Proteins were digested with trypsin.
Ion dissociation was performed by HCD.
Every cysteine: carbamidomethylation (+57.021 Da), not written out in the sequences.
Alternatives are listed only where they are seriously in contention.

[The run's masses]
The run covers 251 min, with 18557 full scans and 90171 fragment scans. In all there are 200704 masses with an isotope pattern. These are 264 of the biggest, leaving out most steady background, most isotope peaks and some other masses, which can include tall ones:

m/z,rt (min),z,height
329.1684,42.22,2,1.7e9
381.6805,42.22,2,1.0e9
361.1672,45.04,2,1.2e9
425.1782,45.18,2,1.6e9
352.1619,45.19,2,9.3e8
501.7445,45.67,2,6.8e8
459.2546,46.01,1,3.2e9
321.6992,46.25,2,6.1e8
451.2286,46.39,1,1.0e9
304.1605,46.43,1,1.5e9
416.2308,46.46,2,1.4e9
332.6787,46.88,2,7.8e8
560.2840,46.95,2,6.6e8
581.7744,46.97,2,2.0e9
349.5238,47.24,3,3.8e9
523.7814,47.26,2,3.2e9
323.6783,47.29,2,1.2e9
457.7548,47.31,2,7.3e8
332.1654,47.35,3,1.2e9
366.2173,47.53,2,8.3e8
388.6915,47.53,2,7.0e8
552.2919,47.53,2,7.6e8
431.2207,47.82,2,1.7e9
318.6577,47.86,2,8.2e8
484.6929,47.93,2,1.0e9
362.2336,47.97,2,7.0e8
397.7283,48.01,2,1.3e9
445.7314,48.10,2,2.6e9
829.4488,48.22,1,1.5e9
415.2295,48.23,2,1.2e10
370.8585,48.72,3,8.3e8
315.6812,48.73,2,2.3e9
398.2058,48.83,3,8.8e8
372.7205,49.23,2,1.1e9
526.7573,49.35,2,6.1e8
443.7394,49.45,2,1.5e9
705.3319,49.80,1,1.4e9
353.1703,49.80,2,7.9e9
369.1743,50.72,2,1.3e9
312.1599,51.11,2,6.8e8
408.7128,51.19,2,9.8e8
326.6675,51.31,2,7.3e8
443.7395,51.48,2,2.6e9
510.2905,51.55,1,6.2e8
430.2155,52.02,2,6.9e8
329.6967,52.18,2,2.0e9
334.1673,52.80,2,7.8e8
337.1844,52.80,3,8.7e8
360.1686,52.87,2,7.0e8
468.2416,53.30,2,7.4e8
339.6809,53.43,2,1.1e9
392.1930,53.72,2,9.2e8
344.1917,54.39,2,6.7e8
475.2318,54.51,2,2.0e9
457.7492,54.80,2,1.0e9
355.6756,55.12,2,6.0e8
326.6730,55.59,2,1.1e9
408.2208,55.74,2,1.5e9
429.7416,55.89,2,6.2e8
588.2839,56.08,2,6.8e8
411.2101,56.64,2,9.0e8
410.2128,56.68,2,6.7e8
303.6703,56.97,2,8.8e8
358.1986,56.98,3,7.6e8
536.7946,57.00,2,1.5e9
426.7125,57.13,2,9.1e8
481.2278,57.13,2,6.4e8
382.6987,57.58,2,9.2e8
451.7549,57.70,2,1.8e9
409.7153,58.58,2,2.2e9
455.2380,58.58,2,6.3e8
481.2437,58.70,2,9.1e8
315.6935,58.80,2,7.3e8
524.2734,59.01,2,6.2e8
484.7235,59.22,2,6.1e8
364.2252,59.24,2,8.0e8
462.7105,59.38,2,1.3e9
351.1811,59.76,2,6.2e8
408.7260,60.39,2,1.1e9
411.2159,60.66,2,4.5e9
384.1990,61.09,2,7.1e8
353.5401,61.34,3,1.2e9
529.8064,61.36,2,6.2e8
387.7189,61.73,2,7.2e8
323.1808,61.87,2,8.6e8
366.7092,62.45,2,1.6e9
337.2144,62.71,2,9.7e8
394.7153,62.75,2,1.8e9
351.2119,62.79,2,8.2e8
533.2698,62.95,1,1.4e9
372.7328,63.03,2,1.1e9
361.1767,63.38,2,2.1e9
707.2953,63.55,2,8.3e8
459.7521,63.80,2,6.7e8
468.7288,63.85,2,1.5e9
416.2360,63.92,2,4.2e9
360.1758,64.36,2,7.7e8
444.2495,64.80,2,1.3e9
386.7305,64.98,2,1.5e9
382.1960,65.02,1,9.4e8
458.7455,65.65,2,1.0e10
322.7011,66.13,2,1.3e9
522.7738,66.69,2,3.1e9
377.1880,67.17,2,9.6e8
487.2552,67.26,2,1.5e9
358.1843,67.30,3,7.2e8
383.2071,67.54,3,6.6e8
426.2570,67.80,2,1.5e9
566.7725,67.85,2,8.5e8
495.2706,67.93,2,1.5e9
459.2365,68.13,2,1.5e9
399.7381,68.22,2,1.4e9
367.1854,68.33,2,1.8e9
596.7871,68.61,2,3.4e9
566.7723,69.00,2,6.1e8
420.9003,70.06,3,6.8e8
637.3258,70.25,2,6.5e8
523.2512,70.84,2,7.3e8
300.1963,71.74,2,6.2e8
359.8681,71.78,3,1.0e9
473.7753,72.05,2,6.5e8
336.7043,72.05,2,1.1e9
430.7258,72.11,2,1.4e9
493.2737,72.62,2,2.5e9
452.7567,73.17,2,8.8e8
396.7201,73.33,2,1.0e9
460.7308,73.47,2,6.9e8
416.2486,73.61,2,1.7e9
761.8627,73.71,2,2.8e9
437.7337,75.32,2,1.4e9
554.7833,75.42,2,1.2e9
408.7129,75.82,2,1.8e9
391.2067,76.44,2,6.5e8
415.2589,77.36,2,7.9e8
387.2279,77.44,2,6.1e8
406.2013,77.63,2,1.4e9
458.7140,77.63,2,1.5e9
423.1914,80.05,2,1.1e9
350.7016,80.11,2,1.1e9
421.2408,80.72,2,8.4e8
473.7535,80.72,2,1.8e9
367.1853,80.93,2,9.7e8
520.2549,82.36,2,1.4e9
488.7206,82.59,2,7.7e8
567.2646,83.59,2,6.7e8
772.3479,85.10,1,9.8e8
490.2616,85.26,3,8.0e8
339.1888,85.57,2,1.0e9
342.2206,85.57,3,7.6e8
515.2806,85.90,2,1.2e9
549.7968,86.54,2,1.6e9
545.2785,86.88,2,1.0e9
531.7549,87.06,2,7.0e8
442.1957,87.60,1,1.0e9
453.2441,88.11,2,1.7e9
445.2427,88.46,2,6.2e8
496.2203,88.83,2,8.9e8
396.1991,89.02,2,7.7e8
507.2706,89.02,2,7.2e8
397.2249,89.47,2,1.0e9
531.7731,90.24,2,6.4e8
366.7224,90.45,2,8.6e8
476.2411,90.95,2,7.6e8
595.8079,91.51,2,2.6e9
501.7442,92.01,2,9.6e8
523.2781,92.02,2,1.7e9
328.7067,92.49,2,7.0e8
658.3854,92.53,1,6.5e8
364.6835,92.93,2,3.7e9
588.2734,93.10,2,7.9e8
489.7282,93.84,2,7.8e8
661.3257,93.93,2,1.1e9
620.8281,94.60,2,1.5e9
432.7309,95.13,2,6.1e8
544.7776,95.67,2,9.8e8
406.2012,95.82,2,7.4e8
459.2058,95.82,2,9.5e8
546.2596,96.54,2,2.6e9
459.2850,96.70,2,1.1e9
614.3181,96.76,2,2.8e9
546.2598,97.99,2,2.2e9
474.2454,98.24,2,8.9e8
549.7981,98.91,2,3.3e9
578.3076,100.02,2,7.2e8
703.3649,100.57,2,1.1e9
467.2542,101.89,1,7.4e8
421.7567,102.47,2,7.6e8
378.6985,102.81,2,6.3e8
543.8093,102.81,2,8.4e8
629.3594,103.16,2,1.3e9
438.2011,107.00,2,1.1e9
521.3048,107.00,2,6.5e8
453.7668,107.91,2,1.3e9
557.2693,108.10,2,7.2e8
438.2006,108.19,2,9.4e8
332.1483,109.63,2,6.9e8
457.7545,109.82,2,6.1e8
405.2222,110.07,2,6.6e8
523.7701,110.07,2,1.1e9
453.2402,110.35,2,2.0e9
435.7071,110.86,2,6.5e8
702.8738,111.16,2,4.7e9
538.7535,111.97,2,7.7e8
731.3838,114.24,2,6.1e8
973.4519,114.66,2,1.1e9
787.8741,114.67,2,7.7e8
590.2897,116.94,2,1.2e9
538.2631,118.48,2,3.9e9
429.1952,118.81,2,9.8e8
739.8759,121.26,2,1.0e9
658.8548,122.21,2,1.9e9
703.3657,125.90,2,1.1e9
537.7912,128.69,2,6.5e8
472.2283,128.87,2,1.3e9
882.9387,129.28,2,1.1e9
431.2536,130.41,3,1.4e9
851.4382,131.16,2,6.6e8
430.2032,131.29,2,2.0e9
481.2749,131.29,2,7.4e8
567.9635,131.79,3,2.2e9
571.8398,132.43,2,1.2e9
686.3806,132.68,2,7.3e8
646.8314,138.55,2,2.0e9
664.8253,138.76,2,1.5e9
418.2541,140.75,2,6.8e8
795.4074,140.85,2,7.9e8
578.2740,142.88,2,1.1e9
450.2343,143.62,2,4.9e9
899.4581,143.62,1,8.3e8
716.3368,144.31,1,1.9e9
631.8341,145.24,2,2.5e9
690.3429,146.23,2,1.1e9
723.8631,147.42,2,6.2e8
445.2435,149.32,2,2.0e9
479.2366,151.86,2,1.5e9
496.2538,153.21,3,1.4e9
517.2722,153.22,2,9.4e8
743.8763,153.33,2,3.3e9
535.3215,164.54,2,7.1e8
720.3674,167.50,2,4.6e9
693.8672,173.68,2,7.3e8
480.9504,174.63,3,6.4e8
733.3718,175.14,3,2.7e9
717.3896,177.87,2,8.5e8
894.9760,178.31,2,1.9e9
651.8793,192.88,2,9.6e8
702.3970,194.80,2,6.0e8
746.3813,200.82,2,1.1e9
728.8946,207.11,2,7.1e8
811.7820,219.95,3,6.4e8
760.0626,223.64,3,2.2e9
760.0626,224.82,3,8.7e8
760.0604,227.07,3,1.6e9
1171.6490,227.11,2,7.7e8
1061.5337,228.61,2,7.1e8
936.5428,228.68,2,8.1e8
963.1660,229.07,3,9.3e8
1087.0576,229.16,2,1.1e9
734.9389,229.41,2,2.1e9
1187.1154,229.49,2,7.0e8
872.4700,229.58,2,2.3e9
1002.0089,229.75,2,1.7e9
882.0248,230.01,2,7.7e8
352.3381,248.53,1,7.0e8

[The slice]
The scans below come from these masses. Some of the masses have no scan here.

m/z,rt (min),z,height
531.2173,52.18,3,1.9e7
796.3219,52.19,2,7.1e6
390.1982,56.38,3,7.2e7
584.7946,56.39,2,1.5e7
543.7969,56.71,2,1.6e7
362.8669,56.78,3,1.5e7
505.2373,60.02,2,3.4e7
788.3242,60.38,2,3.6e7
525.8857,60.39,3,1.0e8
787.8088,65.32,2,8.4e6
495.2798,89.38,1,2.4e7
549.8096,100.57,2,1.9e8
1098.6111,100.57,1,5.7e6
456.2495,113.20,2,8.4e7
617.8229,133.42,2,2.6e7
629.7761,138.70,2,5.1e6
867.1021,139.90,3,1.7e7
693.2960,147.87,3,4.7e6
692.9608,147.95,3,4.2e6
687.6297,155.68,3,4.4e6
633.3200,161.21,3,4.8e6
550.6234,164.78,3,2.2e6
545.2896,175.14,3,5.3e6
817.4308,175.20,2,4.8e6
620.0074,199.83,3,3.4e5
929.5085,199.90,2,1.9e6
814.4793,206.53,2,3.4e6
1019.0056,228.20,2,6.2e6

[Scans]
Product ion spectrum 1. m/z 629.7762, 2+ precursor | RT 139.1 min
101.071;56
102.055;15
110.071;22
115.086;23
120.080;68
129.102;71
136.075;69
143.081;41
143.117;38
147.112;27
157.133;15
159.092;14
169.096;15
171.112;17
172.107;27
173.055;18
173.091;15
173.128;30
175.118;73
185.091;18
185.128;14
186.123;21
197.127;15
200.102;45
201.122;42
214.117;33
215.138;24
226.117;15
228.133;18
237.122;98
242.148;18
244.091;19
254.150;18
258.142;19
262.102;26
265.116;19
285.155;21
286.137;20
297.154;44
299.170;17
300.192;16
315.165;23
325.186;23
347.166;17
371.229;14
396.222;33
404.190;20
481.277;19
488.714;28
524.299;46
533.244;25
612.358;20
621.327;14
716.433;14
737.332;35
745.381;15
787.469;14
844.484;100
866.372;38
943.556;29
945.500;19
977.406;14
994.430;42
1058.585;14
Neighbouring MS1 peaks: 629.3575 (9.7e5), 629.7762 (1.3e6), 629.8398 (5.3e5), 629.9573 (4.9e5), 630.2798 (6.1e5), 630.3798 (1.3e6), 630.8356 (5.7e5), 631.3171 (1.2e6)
Annotation:
mz,ion
175.118,y(1) +R
347.166,y(3) +GD
533.244,y(4) +W
737.332,y(6) +GF
866.372,y(7) +E
994.430,y(8) +Q
265.116,b(2) +TY
977.406,y(8)-NH3
488.714,y(8)-H2O++
237.122,a(2)
101.071,imm. Q
102.055,imm. E
120.080,imm. F
136.075,imm. Y
159.092,imm. W
Match: TYQEGFWGDR
Probability: 0.99

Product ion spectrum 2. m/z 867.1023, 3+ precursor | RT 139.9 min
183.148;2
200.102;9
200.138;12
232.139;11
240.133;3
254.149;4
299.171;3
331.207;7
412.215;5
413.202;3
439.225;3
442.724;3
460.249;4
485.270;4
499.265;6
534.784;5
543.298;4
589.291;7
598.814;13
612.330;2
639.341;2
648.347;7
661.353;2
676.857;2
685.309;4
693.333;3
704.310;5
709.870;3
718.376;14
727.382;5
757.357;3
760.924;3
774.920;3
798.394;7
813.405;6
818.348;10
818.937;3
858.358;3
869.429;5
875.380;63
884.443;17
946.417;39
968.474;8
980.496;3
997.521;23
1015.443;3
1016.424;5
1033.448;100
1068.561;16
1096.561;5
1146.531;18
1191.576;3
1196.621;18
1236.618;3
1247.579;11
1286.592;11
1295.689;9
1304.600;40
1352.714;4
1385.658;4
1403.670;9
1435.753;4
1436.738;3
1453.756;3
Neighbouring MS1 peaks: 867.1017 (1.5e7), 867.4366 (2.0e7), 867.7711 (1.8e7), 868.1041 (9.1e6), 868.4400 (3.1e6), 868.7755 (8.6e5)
Annotation:
mz,ion
232.139,y(2) +GR
331.207,y(3) +V
460.249,y(4) +E
589.291,y(5) +E
704.310,y(6) +D
875.380,y(8) +GN
946.417,y(9) +A
1033.448,y(10) +S
1146.531,y(11) +I
1247.579,y(12) +T
1304.600,y(13) +G
1403.670,y(14) +V
200.138,b(2) +AK
612.330,b(6)
813.405,b(8) +SN
884.443,b(9) +A
442.724,b(9)++
997.521,b(10) +I
499.265,b(10)++
1068.561,b(11) +A
534.784,b(11)++
1196.621,b(12) +Q
598.814,b(12)++
1295.689,b(13) +V
648.347,b(13)++
1352.714,b(14) +G
676.857,b(14)++
1453.756,b(15) +T
727.382,b(15)++
858.358,y(8)-NH3
1015.443,y(10)-H2O
1016.424,y(10)-NH3
1286.592,y(13)-H2O
1385.658,y(14)-H2O
693.333,y(14)-H2O++
757.357,y(15)-H2O++
1191.576,y(24)-H2O++
980.496,b(10)-NH3
639.341,b(13)-H2O++
1435.753,b(15)-H2O
1436.738,b(15)-NH3
718.376,b(15)-H2O++
774.920,b(16)-H2O++
200.102,int AQ
299.171,int NAI
413.202,int PISD
Match: AKPISDSNAIAQVGTISAGNDEEVGR
Probability: 0.99

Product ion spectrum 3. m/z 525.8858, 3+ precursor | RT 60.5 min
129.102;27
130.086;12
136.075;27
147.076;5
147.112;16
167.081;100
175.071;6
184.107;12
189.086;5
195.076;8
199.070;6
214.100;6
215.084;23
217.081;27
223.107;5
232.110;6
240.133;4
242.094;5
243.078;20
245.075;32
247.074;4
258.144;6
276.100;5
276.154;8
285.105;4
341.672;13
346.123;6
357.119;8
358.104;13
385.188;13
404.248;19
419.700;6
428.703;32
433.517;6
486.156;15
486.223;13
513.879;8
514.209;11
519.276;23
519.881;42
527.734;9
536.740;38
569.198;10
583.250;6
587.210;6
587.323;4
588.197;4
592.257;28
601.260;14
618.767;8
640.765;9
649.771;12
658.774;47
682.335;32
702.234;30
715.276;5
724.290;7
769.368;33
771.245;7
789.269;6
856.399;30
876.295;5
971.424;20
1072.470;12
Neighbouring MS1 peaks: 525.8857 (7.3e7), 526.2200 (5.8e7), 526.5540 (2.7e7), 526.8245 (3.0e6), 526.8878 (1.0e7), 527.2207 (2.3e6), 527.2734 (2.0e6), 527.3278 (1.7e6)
Annotation:
mz,ion
147.112,y(1) +K
276.154,y(2) +E
404.248,y(3) +K
519.276,y(4) +D
682.335,y(5) +Y
341.672,y(5)++
769.368,y(6) +S
385.188,y(6)++
856.399,y(7) +S
428.703,y(7)++
971.424,y(8) +D
1072.470,y(9) +T
536.740,y(9)++
601.260,y(10)++ +E
658.774,y(11)++ +D
724.290,y(12)++ +M
715.276,b(12)++
129.102,y(1)-H2O
130.086,y(1)-NH3
258.144,y(2)-H2O
419.700,y(7)-H2O++
527.734,y(9)-H2O++
592.257,y(10)-H2O++
649.771,y(11)-H2O++
242.094,b(2)-H2O
243.078,b(2)-NH3
357.119,b(3)-H2O
358.104,b(3)-NH3
587.210,b(5)-H2O
588.197,b(5)-NH3
702.234,b(6)-H2O
789.269,b(7)-H2O
876.295,b(8)-H2O
232.110,a(2)
519.881,precursor-H2O+++
147.076,int SS-CO
175.071,int SS
189.086,int TD-CO
199.070,int TD-H2O
217.081,int TD
245.075,int DE
247.074,int MD
346.123,int DET
136.075,imm. Y
Match: QMDETDSSYDKEK
Probability: 0.99

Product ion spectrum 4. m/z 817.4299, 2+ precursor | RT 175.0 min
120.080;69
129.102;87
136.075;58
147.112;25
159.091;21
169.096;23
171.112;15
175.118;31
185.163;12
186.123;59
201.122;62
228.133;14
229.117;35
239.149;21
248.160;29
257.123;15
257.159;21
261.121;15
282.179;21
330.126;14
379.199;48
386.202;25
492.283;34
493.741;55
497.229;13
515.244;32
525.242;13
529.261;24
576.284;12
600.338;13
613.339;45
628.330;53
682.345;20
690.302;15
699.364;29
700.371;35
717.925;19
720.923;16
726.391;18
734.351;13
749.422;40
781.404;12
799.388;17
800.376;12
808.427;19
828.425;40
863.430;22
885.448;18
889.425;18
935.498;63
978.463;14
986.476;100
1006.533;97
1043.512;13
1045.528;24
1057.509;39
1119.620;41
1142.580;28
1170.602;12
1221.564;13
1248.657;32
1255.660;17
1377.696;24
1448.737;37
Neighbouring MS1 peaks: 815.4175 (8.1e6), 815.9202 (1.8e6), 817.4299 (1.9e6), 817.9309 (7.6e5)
Annotation:
mz,ion
147.112,y(1) +K
248.160,y(2) +T
379.199,y(3) +M
492.283,y(4) +I
749.422,y(7) +SAV
935.498,y(8) +W
1006.533,y(9) +A
1119.620,y(10) +I
1248.657,y(11) +E
1377.696,y(12) +E
1448.737,y(13) +A
186.123,b(2) +GK
257.159,b(3) +A
386.202,b(4) +E
515.244,b(5) +E
628.330,b(6) +I
699.364,b(7) +A
885.448,b(8) +W
1043.512,b(10) +SA
1142.580,b(11) +V
1255.660,b(12) +I
129.102,y(1)-H2O
169.096,b(2)-NH3
239.149,b(3)-H2O
497.229,b(5)-H2O
808.427,precursor-H2O++
171.112,int AV
330.126,int AEE
159.091,imm. W
Match: GKAEEIAWSAVIMTK
Probability: 0.99

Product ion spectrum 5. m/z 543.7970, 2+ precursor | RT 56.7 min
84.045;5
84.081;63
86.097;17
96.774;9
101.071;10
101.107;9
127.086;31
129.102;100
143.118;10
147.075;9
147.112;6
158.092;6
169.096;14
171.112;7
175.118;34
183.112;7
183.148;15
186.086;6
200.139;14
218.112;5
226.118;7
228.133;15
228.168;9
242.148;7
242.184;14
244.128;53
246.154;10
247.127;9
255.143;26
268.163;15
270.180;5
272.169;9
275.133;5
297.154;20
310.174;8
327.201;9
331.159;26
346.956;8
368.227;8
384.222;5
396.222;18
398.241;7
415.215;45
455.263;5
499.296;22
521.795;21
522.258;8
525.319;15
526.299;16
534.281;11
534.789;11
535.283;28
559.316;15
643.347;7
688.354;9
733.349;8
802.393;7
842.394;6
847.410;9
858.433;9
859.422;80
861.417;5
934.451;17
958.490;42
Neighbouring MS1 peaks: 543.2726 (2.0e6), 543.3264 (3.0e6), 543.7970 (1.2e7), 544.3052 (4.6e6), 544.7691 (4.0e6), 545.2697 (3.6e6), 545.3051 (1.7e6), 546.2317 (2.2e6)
Annotation:
mz,ion
175.118,y(1) +R
559.316,y(5)
688.354,y(6) +E
802.393,y(7) +N
859.422,y(8) +G
958.490,y(9) +V
228.168,b(2) +KV
158.092,y(1)-NH3
842.394,y(8)-NH3
268.163,b(3)-NH3
101.107,a(1)
534.789,precursor-H2O++
535.283,precursor-NH3++
84.045,imm. E-H2O
84.081,imm. K-NH3
86.097,imm. L/I
Match: KVGNEALAER
Probability: 0.99

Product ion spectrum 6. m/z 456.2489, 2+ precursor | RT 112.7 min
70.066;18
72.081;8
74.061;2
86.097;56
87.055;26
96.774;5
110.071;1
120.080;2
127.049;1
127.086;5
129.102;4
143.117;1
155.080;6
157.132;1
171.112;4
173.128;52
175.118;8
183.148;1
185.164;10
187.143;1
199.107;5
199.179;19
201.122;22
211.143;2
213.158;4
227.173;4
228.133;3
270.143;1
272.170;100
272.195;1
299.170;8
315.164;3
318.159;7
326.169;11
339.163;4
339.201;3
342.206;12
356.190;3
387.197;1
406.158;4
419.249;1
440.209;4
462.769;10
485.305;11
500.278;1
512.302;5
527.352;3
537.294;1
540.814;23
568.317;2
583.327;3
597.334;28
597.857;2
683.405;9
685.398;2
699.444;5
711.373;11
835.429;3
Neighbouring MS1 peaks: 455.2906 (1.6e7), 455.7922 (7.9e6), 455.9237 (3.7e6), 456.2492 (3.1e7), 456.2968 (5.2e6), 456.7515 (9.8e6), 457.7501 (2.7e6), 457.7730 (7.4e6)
Annotation:
mz,ion
175.118,y(1) +R
272.170,y(2) +P
387.197,y(3) +D
500.278,y(4) +L
597.334,y(5) +P
299.170,y(5)++
711.373,y(6) +N
356.190,y(6)++
201.122,b(2) +SI
315.164,b(3) +N
173.128,a(2)
183.148,int PL-CO
211.143,int PL
228.133,int IN
326.169,int PLD
440.209,int NPLD
70.066,imm. P
86.097,imm. L/I
87.055,imm. N
Match: SINPLDPR
Probability: 0.99

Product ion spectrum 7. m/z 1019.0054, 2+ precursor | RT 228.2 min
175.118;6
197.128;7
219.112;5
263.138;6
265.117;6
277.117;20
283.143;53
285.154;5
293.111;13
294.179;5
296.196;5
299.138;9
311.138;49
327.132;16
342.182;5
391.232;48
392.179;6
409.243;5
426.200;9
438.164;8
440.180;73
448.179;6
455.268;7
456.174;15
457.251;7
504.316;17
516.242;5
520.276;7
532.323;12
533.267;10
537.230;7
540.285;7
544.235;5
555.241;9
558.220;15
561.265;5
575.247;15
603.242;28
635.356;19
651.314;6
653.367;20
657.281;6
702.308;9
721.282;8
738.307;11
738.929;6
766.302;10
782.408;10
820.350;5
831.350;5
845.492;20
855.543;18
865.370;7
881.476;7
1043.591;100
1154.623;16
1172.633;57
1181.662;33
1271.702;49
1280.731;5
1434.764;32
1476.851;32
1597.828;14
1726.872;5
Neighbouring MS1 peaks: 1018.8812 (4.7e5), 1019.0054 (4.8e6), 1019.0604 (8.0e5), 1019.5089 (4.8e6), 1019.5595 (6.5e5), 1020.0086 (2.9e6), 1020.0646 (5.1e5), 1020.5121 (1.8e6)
Annotation:
mz,ion
294.179,y(2) +FK
391.232,y(3) +P
504.316,y(4) +L
635.356,y(5) +M
845.492,y(7) +PI
1043.591,y(9) +PT
1172.633,y(10) +E
1271.702,y(11) +V
1434.764,y(12) +Y
1597.828,y(13) +Y
1726.872,y(14) +E
311.138,b(2) +YF
440.180,b(3) +E
603.242,b(4) +Y
766.302,b(5) +Y
865.370,b(6) +V
1154.623,y(10)-H2O
283.143,a(2)
575.247,a(4)
738.307,a(5)
263.138,int YV
265.117,int EY-CO
277.117,int FE
293.111,int EY
299.138,int YY-CO
327.132,int YY
342.182,int PIM
392.179,int YVE
409.243,int PTPI
426.200,int YYV
438.164,int EYY-H2O
455.268,int PIML
456.174,int EYY
540.285,int PTPIM
555.241,int EYYV
653.367,int PTPIML
Match: YFEYYVEPTPIMLPFK
Probability: 0.99

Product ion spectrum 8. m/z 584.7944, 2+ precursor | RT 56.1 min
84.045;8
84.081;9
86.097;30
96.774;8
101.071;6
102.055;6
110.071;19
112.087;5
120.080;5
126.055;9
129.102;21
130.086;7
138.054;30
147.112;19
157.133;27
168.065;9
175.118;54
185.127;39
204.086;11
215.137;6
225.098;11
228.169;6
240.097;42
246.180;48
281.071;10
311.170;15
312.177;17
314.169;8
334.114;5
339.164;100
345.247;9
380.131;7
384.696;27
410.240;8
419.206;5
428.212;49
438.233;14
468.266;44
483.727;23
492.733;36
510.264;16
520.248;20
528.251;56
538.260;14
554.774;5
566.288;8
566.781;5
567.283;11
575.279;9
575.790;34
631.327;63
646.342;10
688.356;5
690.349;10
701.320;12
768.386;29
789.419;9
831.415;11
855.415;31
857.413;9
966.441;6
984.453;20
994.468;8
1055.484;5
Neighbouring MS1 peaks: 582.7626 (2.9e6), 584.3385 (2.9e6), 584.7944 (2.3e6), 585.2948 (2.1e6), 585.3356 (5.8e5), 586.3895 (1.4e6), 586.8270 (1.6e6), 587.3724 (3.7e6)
Annotation:
mz,ion
175.118,y(1) +R
312.177,y(2) +H
468.266,y(4) +GV
631.327,y(5) +Y
768.386,y(6) +H
384.696,y(6)++
855.415,y(7) +S
428.212,y(7)++
984.453,y(8) +E
492.733,y(8)++
528.251,y(9)++ +A
185.127,b(2) +LA
314.169,b(3) +E
538.260,b(5) +SH
701.320,b(6) +Y
857.413,b(8) +GV
994.468,b(9) +H
419.206,y(7)-H2O++
966.441,y(8)-H2O
483.727,y(8)-H2O++
520.248,b(5)-H2O
157.133,a(2)
510.264,a(5)
575.790,precursor-H2O++
225.098,int SH
84.045,imm. E-H2O
86.097,imm. L/I
102.055,imm. E
110.071,imm. H
112.087,imm. R-NH3
Match: LAESHYGVHR
Probability: 0.99

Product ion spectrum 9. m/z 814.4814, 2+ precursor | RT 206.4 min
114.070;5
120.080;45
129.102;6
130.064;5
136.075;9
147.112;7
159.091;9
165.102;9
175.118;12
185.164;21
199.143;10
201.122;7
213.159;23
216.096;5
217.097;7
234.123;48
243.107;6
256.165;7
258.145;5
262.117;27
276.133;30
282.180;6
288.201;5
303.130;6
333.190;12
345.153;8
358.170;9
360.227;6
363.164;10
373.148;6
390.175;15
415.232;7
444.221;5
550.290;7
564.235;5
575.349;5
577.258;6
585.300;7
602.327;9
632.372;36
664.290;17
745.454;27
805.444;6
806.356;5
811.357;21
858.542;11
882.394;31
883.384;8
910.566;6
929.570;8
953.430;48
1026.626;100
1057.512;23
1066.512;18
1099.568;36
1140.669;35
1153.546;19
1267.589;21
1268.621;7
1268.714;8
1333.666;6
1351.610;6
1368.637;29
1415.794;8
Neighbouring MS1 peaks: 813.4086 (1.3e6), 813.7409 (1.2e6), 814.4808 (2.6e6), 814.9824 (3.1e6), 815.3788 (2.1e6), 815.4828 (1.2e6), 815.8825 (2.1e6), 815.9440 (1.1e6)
Annotation:
mz,ion
175.118,y(1) +R
632.372,y(6)
745.454,y(7) +L
858.542,y(8) +L
929.570,y(9) +A
1026.626,y(10) +P
1140.669,y(11) +N
1415.794,y(13) +FQ
213.159,b(2) +LV
360.227,b(3) +F
602.327,b(5) +QN
585.300,b(5)-NH3
185.164,a(2)
282.180,int PAL
390.175,int FQN
120.080,imm. F
Match: LVFQNPALLASLSVR
Probability: 0.99

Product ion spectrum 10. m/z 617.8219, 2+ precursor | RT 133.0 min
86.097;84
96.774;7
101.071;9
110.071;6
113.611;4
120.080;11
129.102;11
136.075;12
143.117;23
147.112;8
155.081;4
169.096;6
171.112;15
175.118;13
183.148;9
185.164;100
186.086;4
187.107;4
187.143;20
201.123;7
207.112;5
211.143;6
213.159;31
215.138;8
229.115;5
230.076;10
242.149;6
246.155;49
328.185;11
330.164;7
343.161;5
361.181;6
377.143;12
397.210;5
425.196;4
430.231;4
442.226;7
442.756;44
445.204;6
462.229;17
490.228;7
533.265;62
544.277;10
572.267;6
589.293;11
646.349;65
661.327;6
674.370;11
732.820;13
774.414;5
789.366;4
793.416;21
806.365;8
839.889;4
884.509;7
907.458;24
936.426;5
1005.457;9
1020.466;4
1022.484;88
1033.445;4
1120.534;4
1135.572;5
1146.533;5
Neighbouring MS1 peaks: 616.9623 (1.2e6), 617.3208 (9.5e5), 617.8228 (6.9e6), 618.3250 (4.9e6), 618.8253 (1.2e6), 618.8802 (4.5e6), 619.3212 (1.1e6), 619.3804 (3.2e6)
Annotation:
mz,ion
175.118,y(1) +R
246.155,y(2) +A
361.181,y(3) +D
462.229,y(4) +T
533.265,y(5) +A
646.349,y(6) +I
793.416,y(7) +F
397.210,y(7)++
907.458,y(8) +N
1022.484,y(9) +D
1135.572,y(10) +I
213.159,b(2) +VI
328.185,b(3) +D
442.226,b(4) +N
589.293,b(5) +F
445.204,y(4)-NH3
1005.457,y(9)-NH3
572.267,b(5)-NH3
185.164,a(2)
201.123,int ID-CO
229.115,int ID
230.076,int DN
343.161,int IDN
377.143,int DNF
490.228,int IDNF
86.097,imm. L/I
120.080,imm. F
Match: VIDNFIATDAR
Probability: 0.90

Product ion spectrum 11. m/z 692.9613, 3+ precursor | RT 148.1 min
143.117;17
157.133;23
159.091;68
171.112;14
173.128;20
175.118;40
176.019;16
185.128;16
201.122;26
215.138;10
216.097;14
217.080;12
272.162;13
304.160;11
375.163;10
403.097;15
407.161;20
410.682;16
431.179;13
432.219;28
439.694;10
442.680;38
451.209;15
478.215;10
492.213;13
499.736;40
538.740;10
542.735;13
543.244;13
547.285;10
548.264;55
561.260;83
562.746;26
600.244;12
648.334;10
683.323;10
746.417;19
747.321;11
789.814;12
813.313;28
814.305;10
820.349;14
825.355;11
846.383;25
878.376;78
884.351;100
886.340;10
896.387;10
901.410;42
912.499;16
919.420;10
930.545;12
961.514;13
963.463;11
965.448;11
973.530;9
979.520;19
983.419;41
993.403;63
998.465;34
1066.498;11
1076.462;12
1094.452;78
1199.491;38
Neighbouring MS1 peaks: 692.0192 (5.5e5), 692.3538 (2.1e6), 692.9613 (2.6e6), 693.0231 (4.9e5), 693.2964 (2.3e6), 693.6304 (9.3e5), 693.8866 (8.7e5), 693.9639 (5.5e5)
Annotation:
mz,ion
175.118,y(1) +R
304.160,y(2) +E
432.219,y(3) +Q
561.260,y(4) +E
878.376,y(6) +WM
439.694,y(6)++
993.403,y(7) +D
1094.452,y(8) +T
813.313,b(8)
407.161,b(8)++
884.351,b(9) +A
442.680,b(9)++
983.419,b(10) +V
492.213,b(10)++
542.735,b(11)++ +T
1199.491,b(12) +D
600.244,b(12)++
543.244,y(4)-H2O
431.179,y(6)-NH3++
820.349,b(9)-CH4SO
919.420,b(10)-CH4SO
143.117,int AV-CO
171.112,int AV
173.128,int VT-CO
201.122,int VT
217.080,int TD
159.091,imm. W
Match: M[+15.9949]GEVHDGAAVTDWMEQER
Probability: 0.98

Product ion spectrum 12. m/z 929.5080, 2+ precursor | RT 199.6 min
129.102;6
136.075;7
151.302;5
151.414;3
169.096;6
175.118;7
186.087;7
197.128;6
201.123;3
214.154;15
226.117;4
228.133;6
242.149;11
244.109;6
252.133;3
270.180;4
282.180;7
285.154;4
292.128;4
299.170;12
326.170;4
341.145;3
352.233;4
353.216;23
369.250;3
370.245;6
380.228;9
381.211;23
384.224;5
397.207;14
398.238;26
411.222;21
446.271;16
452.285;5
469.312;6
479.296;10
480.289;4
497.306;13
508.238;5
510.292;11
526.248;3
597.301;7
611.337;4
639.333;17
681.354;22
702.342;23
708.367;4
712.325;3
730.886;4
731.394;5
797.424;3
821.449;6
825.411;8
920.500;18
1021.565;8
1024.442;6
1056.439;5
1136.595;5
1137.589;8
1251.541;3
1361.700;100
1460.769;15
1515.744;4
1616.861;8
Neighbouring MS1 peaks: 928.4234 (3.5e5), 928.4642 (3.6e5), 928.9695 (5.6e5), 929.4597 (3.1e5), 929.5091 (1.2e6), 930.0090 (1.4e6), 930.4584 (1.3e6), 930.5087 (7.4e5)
Annotation:
mz,ion
175.118,y(1) +R
446.271,y(4) +GTI
708.367,y(6) +FD
821.449,y(7) +L
1021.565,y(9) +SL
1136.595,y(10) +D
1361.700,y(12) +PQ
681.354,y(12)++
1460.769,y(13) +V
730.886,y(13)++
1616.861,y(15) +GV
242.149,b(2) +QI
299.170,b(3) +G
398.238,b(4) +V
497.306,b(5) +V
380.228,b(4)-H2O
381.211,b(4)-NH3
479.296,b(5)-H2O
214.154,a(2)
370.245,a(4)
469.312,a(5)
920.500,precursor-H2O++
197.128,int VP
201.123,int SL
226.117,int PQ
270.180,int IGV
341.145,int PQD
353.216,int GVVP
369.250,int IGVV
731.394,y(13)++ isotope
Match: QIGVVPQDSLLFDGTIR
Probability: 0.99

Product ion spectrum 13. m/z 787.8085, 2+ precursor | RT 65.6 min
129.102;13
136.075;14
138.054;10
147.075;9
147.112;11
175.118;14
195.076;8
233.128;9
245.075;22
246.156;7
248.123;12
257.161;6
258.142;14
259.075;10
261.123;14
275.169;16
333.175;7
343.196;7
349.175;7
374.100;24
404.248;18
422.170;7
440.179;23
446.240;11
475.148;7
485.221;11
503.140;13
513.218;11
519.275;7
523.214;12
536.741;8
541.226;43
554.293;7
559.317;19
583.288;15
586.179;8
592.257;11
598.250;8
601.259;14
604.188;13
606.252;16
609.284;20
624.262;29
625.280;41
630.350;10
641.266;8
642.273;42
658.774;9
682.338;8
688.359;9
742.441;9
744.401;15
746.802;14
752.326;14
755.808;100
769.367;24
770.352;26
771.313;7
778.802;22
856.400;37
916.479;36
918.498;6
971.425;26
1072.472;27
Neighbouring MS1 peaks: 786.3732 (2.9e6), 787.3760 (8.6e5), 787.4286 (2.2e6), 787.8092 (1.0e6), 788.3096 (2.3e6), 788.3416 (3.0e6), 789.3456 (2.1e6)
Compared with scan 3, this peptide measures about 1.03 Da lighter. Recurring here: that scan's y(5), y(6), y(7), y(8), y(9), y(9)++, y(10)++ and y(11)++.
Annotation:
mz,ion
147.112,y(1) +K
404.248,y(3) +KE
519.275,y(4) +D
682.338,y(5) +Y
769.367,y(6) +S
856.400,y(7) +S
971.425,y(8) +D
1072.472,y(9) +T
536.741,y(9)++
601.259,y(10)++ +E
658.774,y(11)++ +D
259.075,b(2) +[-17.0265]-QM[+15.9949]
374.100,b(3) +D
503.140,b(4) +E
604.188,b(5) +T
129.102,y(1)-H2O
258.142,y(2)-H2O
592.257,y(10)-H2O++
195.076,b(2)-CH4SO
586.179,b(5)-H2O
475.148,a(4)
755.808,precursor-CH4SO++
778.802,precursor-H2O++
136.075,imm. Y
Match: [-17.0265]-QM[+15.9949]DETDSSYDKEK
Probability: 0.99

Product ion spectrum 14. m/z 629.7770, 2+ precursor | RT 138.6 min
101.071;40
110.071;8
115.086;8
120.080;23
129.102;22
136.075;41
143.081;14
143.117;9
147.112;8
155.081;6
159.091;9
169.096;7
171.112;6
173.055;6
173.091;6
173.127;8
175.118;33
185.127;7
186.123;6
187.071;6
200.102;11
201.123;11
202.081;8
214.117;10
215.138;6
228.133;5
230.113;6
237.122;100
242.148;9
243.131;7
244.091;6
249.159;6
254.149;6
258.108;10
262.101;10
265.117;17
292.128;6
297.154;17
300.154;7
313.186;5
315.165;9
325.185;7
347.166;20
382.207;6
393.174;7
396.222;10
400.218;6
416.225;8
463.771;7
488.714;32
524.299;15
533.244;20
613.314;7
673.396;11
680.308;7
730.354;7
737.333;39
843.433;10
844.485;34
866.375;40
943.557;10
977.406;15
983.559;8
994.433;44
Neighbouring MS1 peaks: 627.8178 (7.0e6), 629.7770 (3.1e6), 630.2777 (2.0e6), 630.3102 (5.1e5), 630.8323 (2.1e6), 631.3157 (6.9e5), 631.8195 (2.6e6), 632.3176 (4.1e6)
The same precursor as scan 1 and at about the same time. Recurring here: that scan's b(2), y(1), y(3), y(4), y(6), y(7) and y(8).
Annotation:
mz,ion
175.118,y(1) +R
347.166,y(3) +GD
533.244,y(4) +W
680.308,y(5) +F
737.333,y(6) +G
866.375,y(7) +E
994.433,y(8) +Q
265.117,b(2) +TY
393.174,b(3) +Q
977.406,y(8)-NH3
488.714,y(8)-H2O++
237.122,a(2)
173.055,int GD
187.071,int EG
230.113,int QE-CO
258.108,int QE
292.128,int YQ
101.071,imm. Q
120.080,imm. F
136.075,imm. Y
159.091,imm. W
Match: TYQEGFWGDR
Probability: 0.99

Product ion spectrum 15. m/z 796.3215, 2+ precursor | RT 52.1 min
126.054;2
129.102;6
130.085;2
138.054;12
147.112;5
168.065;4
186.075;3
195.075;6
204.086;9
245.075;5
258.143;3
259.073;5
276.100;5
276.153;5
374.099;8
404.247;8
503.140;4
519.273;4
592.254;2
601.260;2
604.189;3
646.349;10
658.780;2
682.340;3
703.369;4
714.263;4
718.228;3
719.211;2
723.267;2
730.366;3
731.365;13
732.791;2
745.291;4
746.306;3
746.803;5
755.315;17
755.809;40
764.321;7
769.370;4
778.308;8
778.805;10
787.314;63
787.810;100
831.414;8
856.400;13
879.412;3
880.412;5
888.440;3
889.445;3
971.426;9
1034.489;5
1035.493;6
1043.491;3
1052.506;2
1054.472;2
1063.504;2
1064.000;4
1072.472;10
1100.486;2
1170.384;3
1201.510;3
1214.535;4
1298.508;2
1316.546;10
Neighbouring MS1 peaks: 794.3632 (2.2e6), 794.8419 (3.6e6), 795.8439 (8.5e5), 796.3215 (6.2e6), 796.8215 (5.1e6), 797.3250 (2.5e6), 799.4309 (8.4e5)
Relative to scan 3, this peptide measures about 15.99 Da heavier. The peaks in common include scan 3's y(4), y(5), y(6), y(7), y(8), y(9), y(10)++ and y(11)++. Shifted by that mass, divided by the ion's charge: that scan's b(12)++ to 723.267.
Annotation:
mz,ion
147.112,y(1) +K
276.153,y(2) +E
404.247,y(3) +K
519.273,y(4) +D
682.340,y(5) +Y
769.370,y(6) +S
856.400,y(7) +S
971.426,y(8) +D
1072.472,y(9) +T
1201.510,y(10) +E
601.260,y(10)++
1316.546,y(11) +D
658.780,y(11)++
276.100,b(2) +QM[+15.9949]
723.267,b(12)++
129.102,y(1)-H2O
130.085,y(1)-NH3
258.143,y(2)-H2O
592.254,y(10)-H2O++
259.073,b(2)-NH3
374.099,b(3)-NH3
503.140,b(4)-NH3
604.189,b(5)-NH3
718.228,b(6)-H2O
719.211,b(6)-NH3
1170.384,b(10)-H2O
714.263,b(12)-H2O++
764.321,precursor-CH4SO++
787.314,precursor-H2O++
787.810,precursor-NH3++
245.075,int DE
Match: QM[+15.9949]DETDSSYDKEK
Probability: 0.99

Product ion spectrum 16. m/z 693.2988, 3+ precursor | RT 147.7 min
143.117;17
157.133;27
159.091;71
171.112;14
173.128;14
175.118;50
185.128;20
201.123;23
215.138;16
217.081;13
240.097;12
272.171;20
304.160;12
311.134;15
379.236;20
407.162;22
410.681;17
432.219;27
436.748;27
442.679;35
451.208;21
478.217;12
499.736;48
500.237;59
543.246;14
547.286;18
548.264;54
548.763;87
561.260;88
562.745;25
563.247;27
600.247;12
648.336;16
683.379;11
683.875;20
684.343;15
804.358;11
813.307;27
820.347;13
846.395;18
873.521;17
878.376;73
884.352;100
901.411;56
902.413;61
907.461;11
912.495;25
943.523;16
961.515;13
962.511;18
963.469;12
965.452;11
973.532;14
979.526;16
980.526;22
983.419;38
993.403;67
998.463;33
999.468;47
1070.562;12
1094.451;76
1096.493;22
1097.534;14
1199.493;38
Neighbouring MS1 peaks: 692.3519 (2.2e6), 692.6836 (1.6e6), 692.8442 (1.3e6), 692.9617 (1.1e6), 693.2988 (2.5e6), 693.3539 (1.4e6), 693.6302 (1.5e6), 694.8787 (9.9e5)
Annotation:
mz,ion
175.118,y(1) +R
304.160,y(2) +E
432.219,y(3) +Q
561.260,y(4) +E
878.376,y(6) +WM
993.403,y(7) +D
1094.451,y(8) +T
813.307,b(8)
407.162,b(8)++
884.352,b(9) +A
442.679,b(9)++
983.419,b(10) +V
1199.493,b(12) +TD
600.247,b(12)++
543.246,y(4)-H2O
159.091,imm. W
Match: M[+15.9949]GEVHDGAAVTDWMEQER with an M+1 precursor
Probability: 0.95

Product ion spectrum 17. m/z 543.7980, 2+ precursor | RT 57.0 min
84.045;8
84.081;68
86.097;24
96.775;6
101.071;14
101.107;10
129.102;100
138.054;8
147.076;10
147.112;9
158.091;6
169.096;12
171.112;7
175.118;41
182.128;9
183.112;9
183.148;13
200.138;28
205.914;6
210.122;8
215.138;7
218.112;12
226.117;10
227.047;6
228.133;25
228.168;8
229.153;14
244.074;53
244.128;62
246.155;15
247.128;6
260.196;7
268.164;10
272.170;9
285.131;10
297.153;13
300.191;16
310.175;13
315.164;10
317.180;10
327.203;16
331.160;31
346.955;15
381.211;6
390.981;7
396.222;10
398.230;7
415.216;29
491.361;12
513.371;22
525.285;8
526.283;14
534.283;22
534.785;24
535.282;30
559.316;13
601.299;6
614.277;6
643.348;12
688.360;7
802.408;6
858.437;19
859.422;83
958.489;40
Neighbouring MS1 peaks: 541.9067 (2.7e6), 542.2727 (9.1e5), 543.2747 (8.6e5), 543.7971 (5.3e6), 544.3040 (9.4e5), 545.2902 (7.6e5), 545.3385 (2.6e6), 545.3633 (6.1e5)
The same precursor as scan 5 and at about the same time. Shared peaks include that scan's b(2), y(1), y(5), y(6), y(7), y(8) and y(9).
Annotation:
mz,ion
175.118,y(1) +R
559.316,y(5)
688.360,y(6) +E
802.408,y(7) +N
859.422,y(8) +G
958.489,y(9) +V
228.168,b(2) +KV
158.091,y(1)-NH3
268.164,b(3)-NH3
101.107,a(1)
534.785,precursor-H2O++
535.282,precursor-NH3++
84.045,imm. E-H2O
84.081,imm. K-NH3
86.097,imm. L/I
Match: KVGNEALAER
Probability: 0.99

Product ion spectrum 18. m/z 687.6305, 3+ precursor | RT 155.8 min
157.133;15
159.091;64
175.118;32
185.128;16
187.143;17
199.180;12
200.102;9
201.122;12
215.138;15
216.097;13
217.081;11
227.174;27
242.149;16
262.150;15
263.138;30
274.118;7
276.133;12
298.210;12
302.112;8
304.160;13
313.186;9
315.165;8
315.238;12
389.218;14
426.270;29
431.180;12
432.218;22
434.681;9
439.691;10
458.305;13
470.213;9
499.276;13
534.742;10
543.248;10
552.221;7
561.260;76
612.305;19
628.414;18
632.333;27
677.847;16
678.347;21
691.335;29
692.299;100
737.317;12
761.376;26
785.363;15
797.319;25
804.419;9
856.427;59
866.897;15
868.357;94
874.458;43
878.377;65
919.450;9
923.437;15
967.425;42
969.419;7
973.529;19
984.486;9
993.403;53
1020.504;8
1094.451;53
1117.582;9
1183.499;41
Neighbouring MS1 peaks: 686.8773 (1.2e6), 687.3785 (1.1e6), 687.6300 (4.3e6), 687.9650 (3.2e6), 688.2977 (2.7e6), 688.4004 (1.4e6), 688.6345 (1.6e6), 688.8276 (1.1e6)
Compared with scan 11, this peptide measures about 15.99 Da lighter. The peaks in common include scan 11's y(1), y(2), y(3), y(4), y(6), y(6)++, y(7) and y(8). Shifted by that mass, divided by the ion's charge: that scan's b(8) to 797.319, b(9) to 868.357, b(9)++ to 434.681, b(10) to 967.425, b(11)++ to 534.742.
Annotation:
mz,ion
175.118,y(1) +R
304.160,y(2) +E
432.218,y(3) +Q
561.260,y(4) +E
692.299,y(5) +M
878.377,y(6) +W
439.691,y(6)++
993.403,y(7) +D
1094.451,y(8) +T
797.319,b(8)
868.357,b(9) +A
434.681,b(9)++
967.425,b(10) +V
534.742,b(11)++ +T
1183.499,b(12) +D
543.248,y(4)-H2O
431.180,y(6)-NH3++
200.102,int GAA
201.122,int VT
217.081,int TD
242.149,int AAV
274.118,int DW-CO
302.112,int DW
159.091,imm. W
Match: MGEVHDGAAVTDWMEQER
Probability: 0.99

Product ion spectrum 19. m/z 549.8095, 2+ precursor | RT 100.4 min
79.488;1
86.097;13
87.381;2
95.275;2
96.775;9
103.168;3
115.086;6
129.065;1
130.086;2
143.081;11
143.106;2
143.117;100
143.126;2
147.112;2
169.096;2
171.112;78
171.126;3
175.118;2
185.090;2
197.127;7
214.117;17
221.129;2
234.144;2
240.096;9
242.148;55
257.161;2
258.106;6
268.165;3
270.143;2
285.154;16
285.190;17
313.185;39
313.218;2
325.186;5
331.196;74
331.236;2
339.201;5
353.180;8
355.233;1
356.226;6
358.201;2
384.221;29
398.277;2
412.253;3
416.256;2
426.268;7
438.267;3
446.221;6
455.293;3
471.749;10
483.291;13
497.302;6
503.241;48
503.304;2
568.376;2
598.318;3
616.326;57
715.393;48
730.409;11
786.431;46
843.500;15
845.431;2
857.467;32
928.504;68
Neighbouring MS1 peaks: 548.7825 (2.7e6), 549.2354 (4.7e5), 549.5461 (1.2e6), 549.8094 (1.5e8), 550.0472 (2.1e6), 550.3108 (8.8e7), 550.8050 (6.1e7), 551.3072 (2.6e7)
Annotation:
mz,ion
147.112,y(1) +K
234.144,y(2) +S
331.196,y(3) +P
446.221,y(4) +D
503.241,y(5) +G
616.326,y(6) +L
715.393,y(7) +V
358.201,y(7)++
786.431,y(8) +A
857.467,y(9) +A
928.504,y(10) +A
171.112,b(2) +AV
242.148,b(3) +A
313.185,b(4) +A
384.221,b(5) +A
483.291,b(6) +V
130.086,y(1)-NH3
598.318,y(6)-H2O
143.117,a(2)
285.190,a(4)
356.226,a(5)
455.293,a(6)
115.086,int AA-CO
143.081,int AA
185.090,int PS
214.117,int AAA
355.233,int AAVL
86.097,imm. L/I
Match: AVAAAVLGDPSK
Probability: 0.99

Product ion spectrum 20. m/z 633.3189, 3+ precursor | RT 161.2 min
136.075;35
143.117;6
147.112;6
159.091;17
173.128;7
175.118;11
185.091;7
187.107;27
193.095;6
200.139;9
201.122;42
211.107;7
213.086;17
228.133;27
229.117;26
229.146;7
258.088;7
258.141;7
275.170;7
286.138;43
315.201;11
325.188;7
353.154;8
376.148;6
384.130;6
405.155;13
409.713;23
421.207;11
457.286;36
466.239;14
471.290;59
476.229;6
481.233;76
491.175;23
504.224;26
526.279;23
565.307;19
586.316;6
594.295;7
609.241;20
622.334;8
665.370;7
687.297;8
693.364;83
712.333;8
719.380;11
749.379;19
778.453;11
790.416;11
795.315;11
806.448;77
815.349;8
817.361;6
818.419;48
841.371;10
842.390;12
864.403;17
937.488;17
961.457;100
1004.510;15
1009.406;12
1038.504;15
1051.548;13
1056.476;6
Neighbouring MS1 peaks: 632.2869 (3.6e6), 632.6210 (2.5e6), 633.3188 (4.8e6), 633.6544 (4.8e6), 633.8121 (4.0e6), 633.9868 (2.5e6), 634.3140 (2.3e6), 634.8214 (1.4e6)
Annotation:
mz,ion
147.112,y(1) +K
275.170,y(2) +Q
471.290,y(4) +PV
586.316,y(5) +D
749.379,y(6) +Y
864.403,y(7) +D
961.457,y(8) +P
481.233,y(8)++
353.154,b(4)
466.239,b(5) +L
565.307,b(6) +V
622.334,b(7) +G
693.364,b(8) +A
806.448,b(9) +L
937.488,b(10) +M
258.141,y(2)-NH3
594.295,y(10)-H2O++
665.370,a(8)
778.453,a(9)
185.091,int PD-CO
200.139,int VQ-CO
213.086,int PD
228.133,int VQ
325.188,int PVQ
376.148,int PDY
491.175,int PDYD
687.297,int PDYDPV
136.075,imm. Y
Match: SGHALVGALMPDYDPVQK
Probability: 0.99

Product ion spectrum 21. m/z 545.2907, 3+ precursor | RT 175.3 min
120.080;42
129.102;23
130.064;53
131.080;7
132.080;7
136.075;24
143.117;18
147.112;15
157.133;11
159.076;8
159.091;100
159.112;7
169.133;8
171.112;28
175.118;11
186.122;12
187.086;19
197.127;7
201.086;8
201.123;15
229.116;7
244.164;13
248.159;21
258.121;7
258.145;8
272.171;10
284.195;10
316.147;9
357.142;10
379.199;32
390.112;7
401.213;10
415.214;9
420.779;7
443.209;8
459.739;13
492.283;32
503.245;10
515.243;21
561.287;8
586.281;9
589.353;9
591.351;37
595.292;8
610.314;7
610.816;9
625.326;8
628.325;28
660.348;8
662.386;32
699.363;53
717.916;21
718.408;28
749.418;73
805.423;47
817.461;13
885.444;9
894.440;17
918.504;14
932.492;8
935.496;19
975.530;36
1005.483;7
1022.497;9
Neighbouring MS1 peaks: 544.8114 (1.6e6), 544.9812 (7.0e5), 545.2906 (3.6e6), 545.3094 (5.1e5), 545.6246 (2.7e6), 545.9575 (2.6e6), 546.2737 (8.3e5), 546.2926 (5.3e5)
The same neutral mass as scan 4, in a different charge state and at about the same time. The peaks in common include scan 4's b(7), b(8), y(1), y(2), y(3), y(4), y(7) and y(8).
Annotation:
mz,ion
147.112,y(1) +K
248.159,y(2) +T
379.199,y(3) +M
492.283,y(4) +I
591.351,y(5) +V
662.386,y(6) +A
749.418,y(7) +S
935.496,y(8) +W
186.122,b(2) +GK
515.243,b(5) +AEE
628.325,b(6) +I
699.363,b(7) +A
885.444,b(8) +W
129.102,y(1)-H2O
459.739,y(8)-NH3++
120.080,b(3)-H2O++
610.314,b(6)-H2O
131.080,int SA-CO
143.117,int AV-CO
159.076,int SA
171.112,int AV
201.086,int AE
258.121,int AW
258.145,int SAV
284.195,int AVI
443.209,int AEEI
159.091,imm. W
Match: GKAEEIAWSAVIMTK
Probability: 0.99

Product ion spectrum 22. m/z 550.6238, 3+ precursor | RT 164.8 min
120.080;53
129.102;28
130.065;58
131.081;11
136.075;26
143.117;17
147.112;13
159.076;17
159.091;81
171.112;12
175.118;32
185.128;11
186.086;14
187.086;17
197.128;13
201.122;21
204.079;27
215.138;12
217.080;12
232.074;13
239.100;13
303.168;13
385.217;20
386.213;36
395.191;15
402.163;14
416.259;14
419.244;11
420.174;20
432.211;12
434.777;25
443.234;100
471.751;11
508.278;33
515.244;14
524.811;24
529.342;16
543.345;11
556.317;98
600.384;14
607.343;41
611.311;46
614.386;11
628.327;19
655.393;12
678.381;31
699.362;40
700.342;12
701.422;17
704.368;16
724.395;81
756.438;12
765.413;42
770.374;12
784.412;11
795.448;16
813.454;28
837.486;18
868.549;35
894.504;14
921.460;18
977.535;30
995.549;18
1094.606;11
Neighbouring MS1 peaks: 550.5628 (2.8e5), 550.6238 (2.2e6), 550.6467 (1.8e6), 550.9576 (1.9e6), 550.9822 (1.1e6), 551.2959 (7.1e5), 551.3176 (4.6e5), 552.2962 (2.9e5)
Against scan 21, the neutral mass is about 16.00 Da heavier. Shared peaks include scan 21's b(5), b(6), b(7) and y(1). Moved by the same mass: that scan's y(3) to 395.191, y(4) to 508.278, y(5) to 607.343, y(6) to 678.381, y(7) to 765.413.
Annotation:
mz,ion
147.112,y(1) +K
395.191,y(3) +M[+15.9949]T
508.278,y(4) +I
607.343,y(5) +V
678.381,y(6) +A
765.413,y(7) +S
515.244,b(5)
628.327,b(6) +I
699.362,b(7) +A
129.102,y(1)-H2O
543.345,y(5)-CH4SO
614.386,y(6)-CH4SO
120.080,b(3)-H2O++
159.091,imm. W
Match: GKAEEIAWSAVIM[+15.9949]TK
Probability: 0.99

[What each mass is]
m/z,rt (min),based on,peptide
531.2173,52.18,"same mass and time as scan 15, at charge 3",QM[+15.9949]DETDSSYDKEK
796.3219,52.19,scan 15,QM[+15.9949]DETDSSYDKEK
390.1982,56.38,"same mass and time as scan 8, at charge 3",LAESHYGVHR
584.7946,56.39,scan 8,LAESHYGVHR
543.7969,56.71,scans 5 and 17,KVGNEALAER
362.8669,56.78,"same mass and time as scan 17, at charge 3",KVGNEALAER
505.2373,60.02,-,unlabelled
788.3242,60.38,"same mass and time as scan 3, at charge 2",QMDETDSSYDKEK
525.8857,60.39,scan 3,QMDETDSSYDKEK
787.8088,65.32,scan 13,[-17.0265]-QM[+15.9949]DETDSSYDKEK
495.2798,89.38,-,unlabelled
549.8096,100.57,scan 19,AVAAAVLGDPSK
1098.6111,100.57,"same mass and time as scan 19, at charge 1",AVAAAVLGDPSK
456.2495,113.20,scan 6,SINPLDPR
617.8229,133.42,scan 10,VIDNFIATDAR
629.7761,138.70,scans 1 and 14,TYQEGFWGDR
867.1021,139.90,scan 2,AKPISDSNAIAQVGTISAGNDEEVGR
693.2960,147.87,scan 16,M[+15.9949]GEVHDGAAVTDWMEQER with an M+1 precursor
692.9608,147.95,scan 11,M[+15.9949]GEVHDGAAVTDWMEQER
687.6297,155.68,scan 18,MGEVHDGAAVTDWMEQER
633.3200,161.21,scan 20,SGHALVGALMPDYDPVQK
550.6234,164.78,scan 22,GKAEEIAWSAVIM[+15.9949]TK
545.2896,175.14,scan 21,GKAEEIAWSAVIMTK
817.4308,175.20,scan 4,GKAEEIAWSAVIMTK
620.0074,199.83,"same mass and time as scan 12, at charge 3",QIGVVPQDSLLFDGTIR
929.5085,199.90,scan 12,QIGVVPQDSLLFDGTIR
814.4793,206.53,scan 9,LVFQNPALLASLSVR
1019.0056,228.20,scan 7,YFEYYVEPTPIMLPFK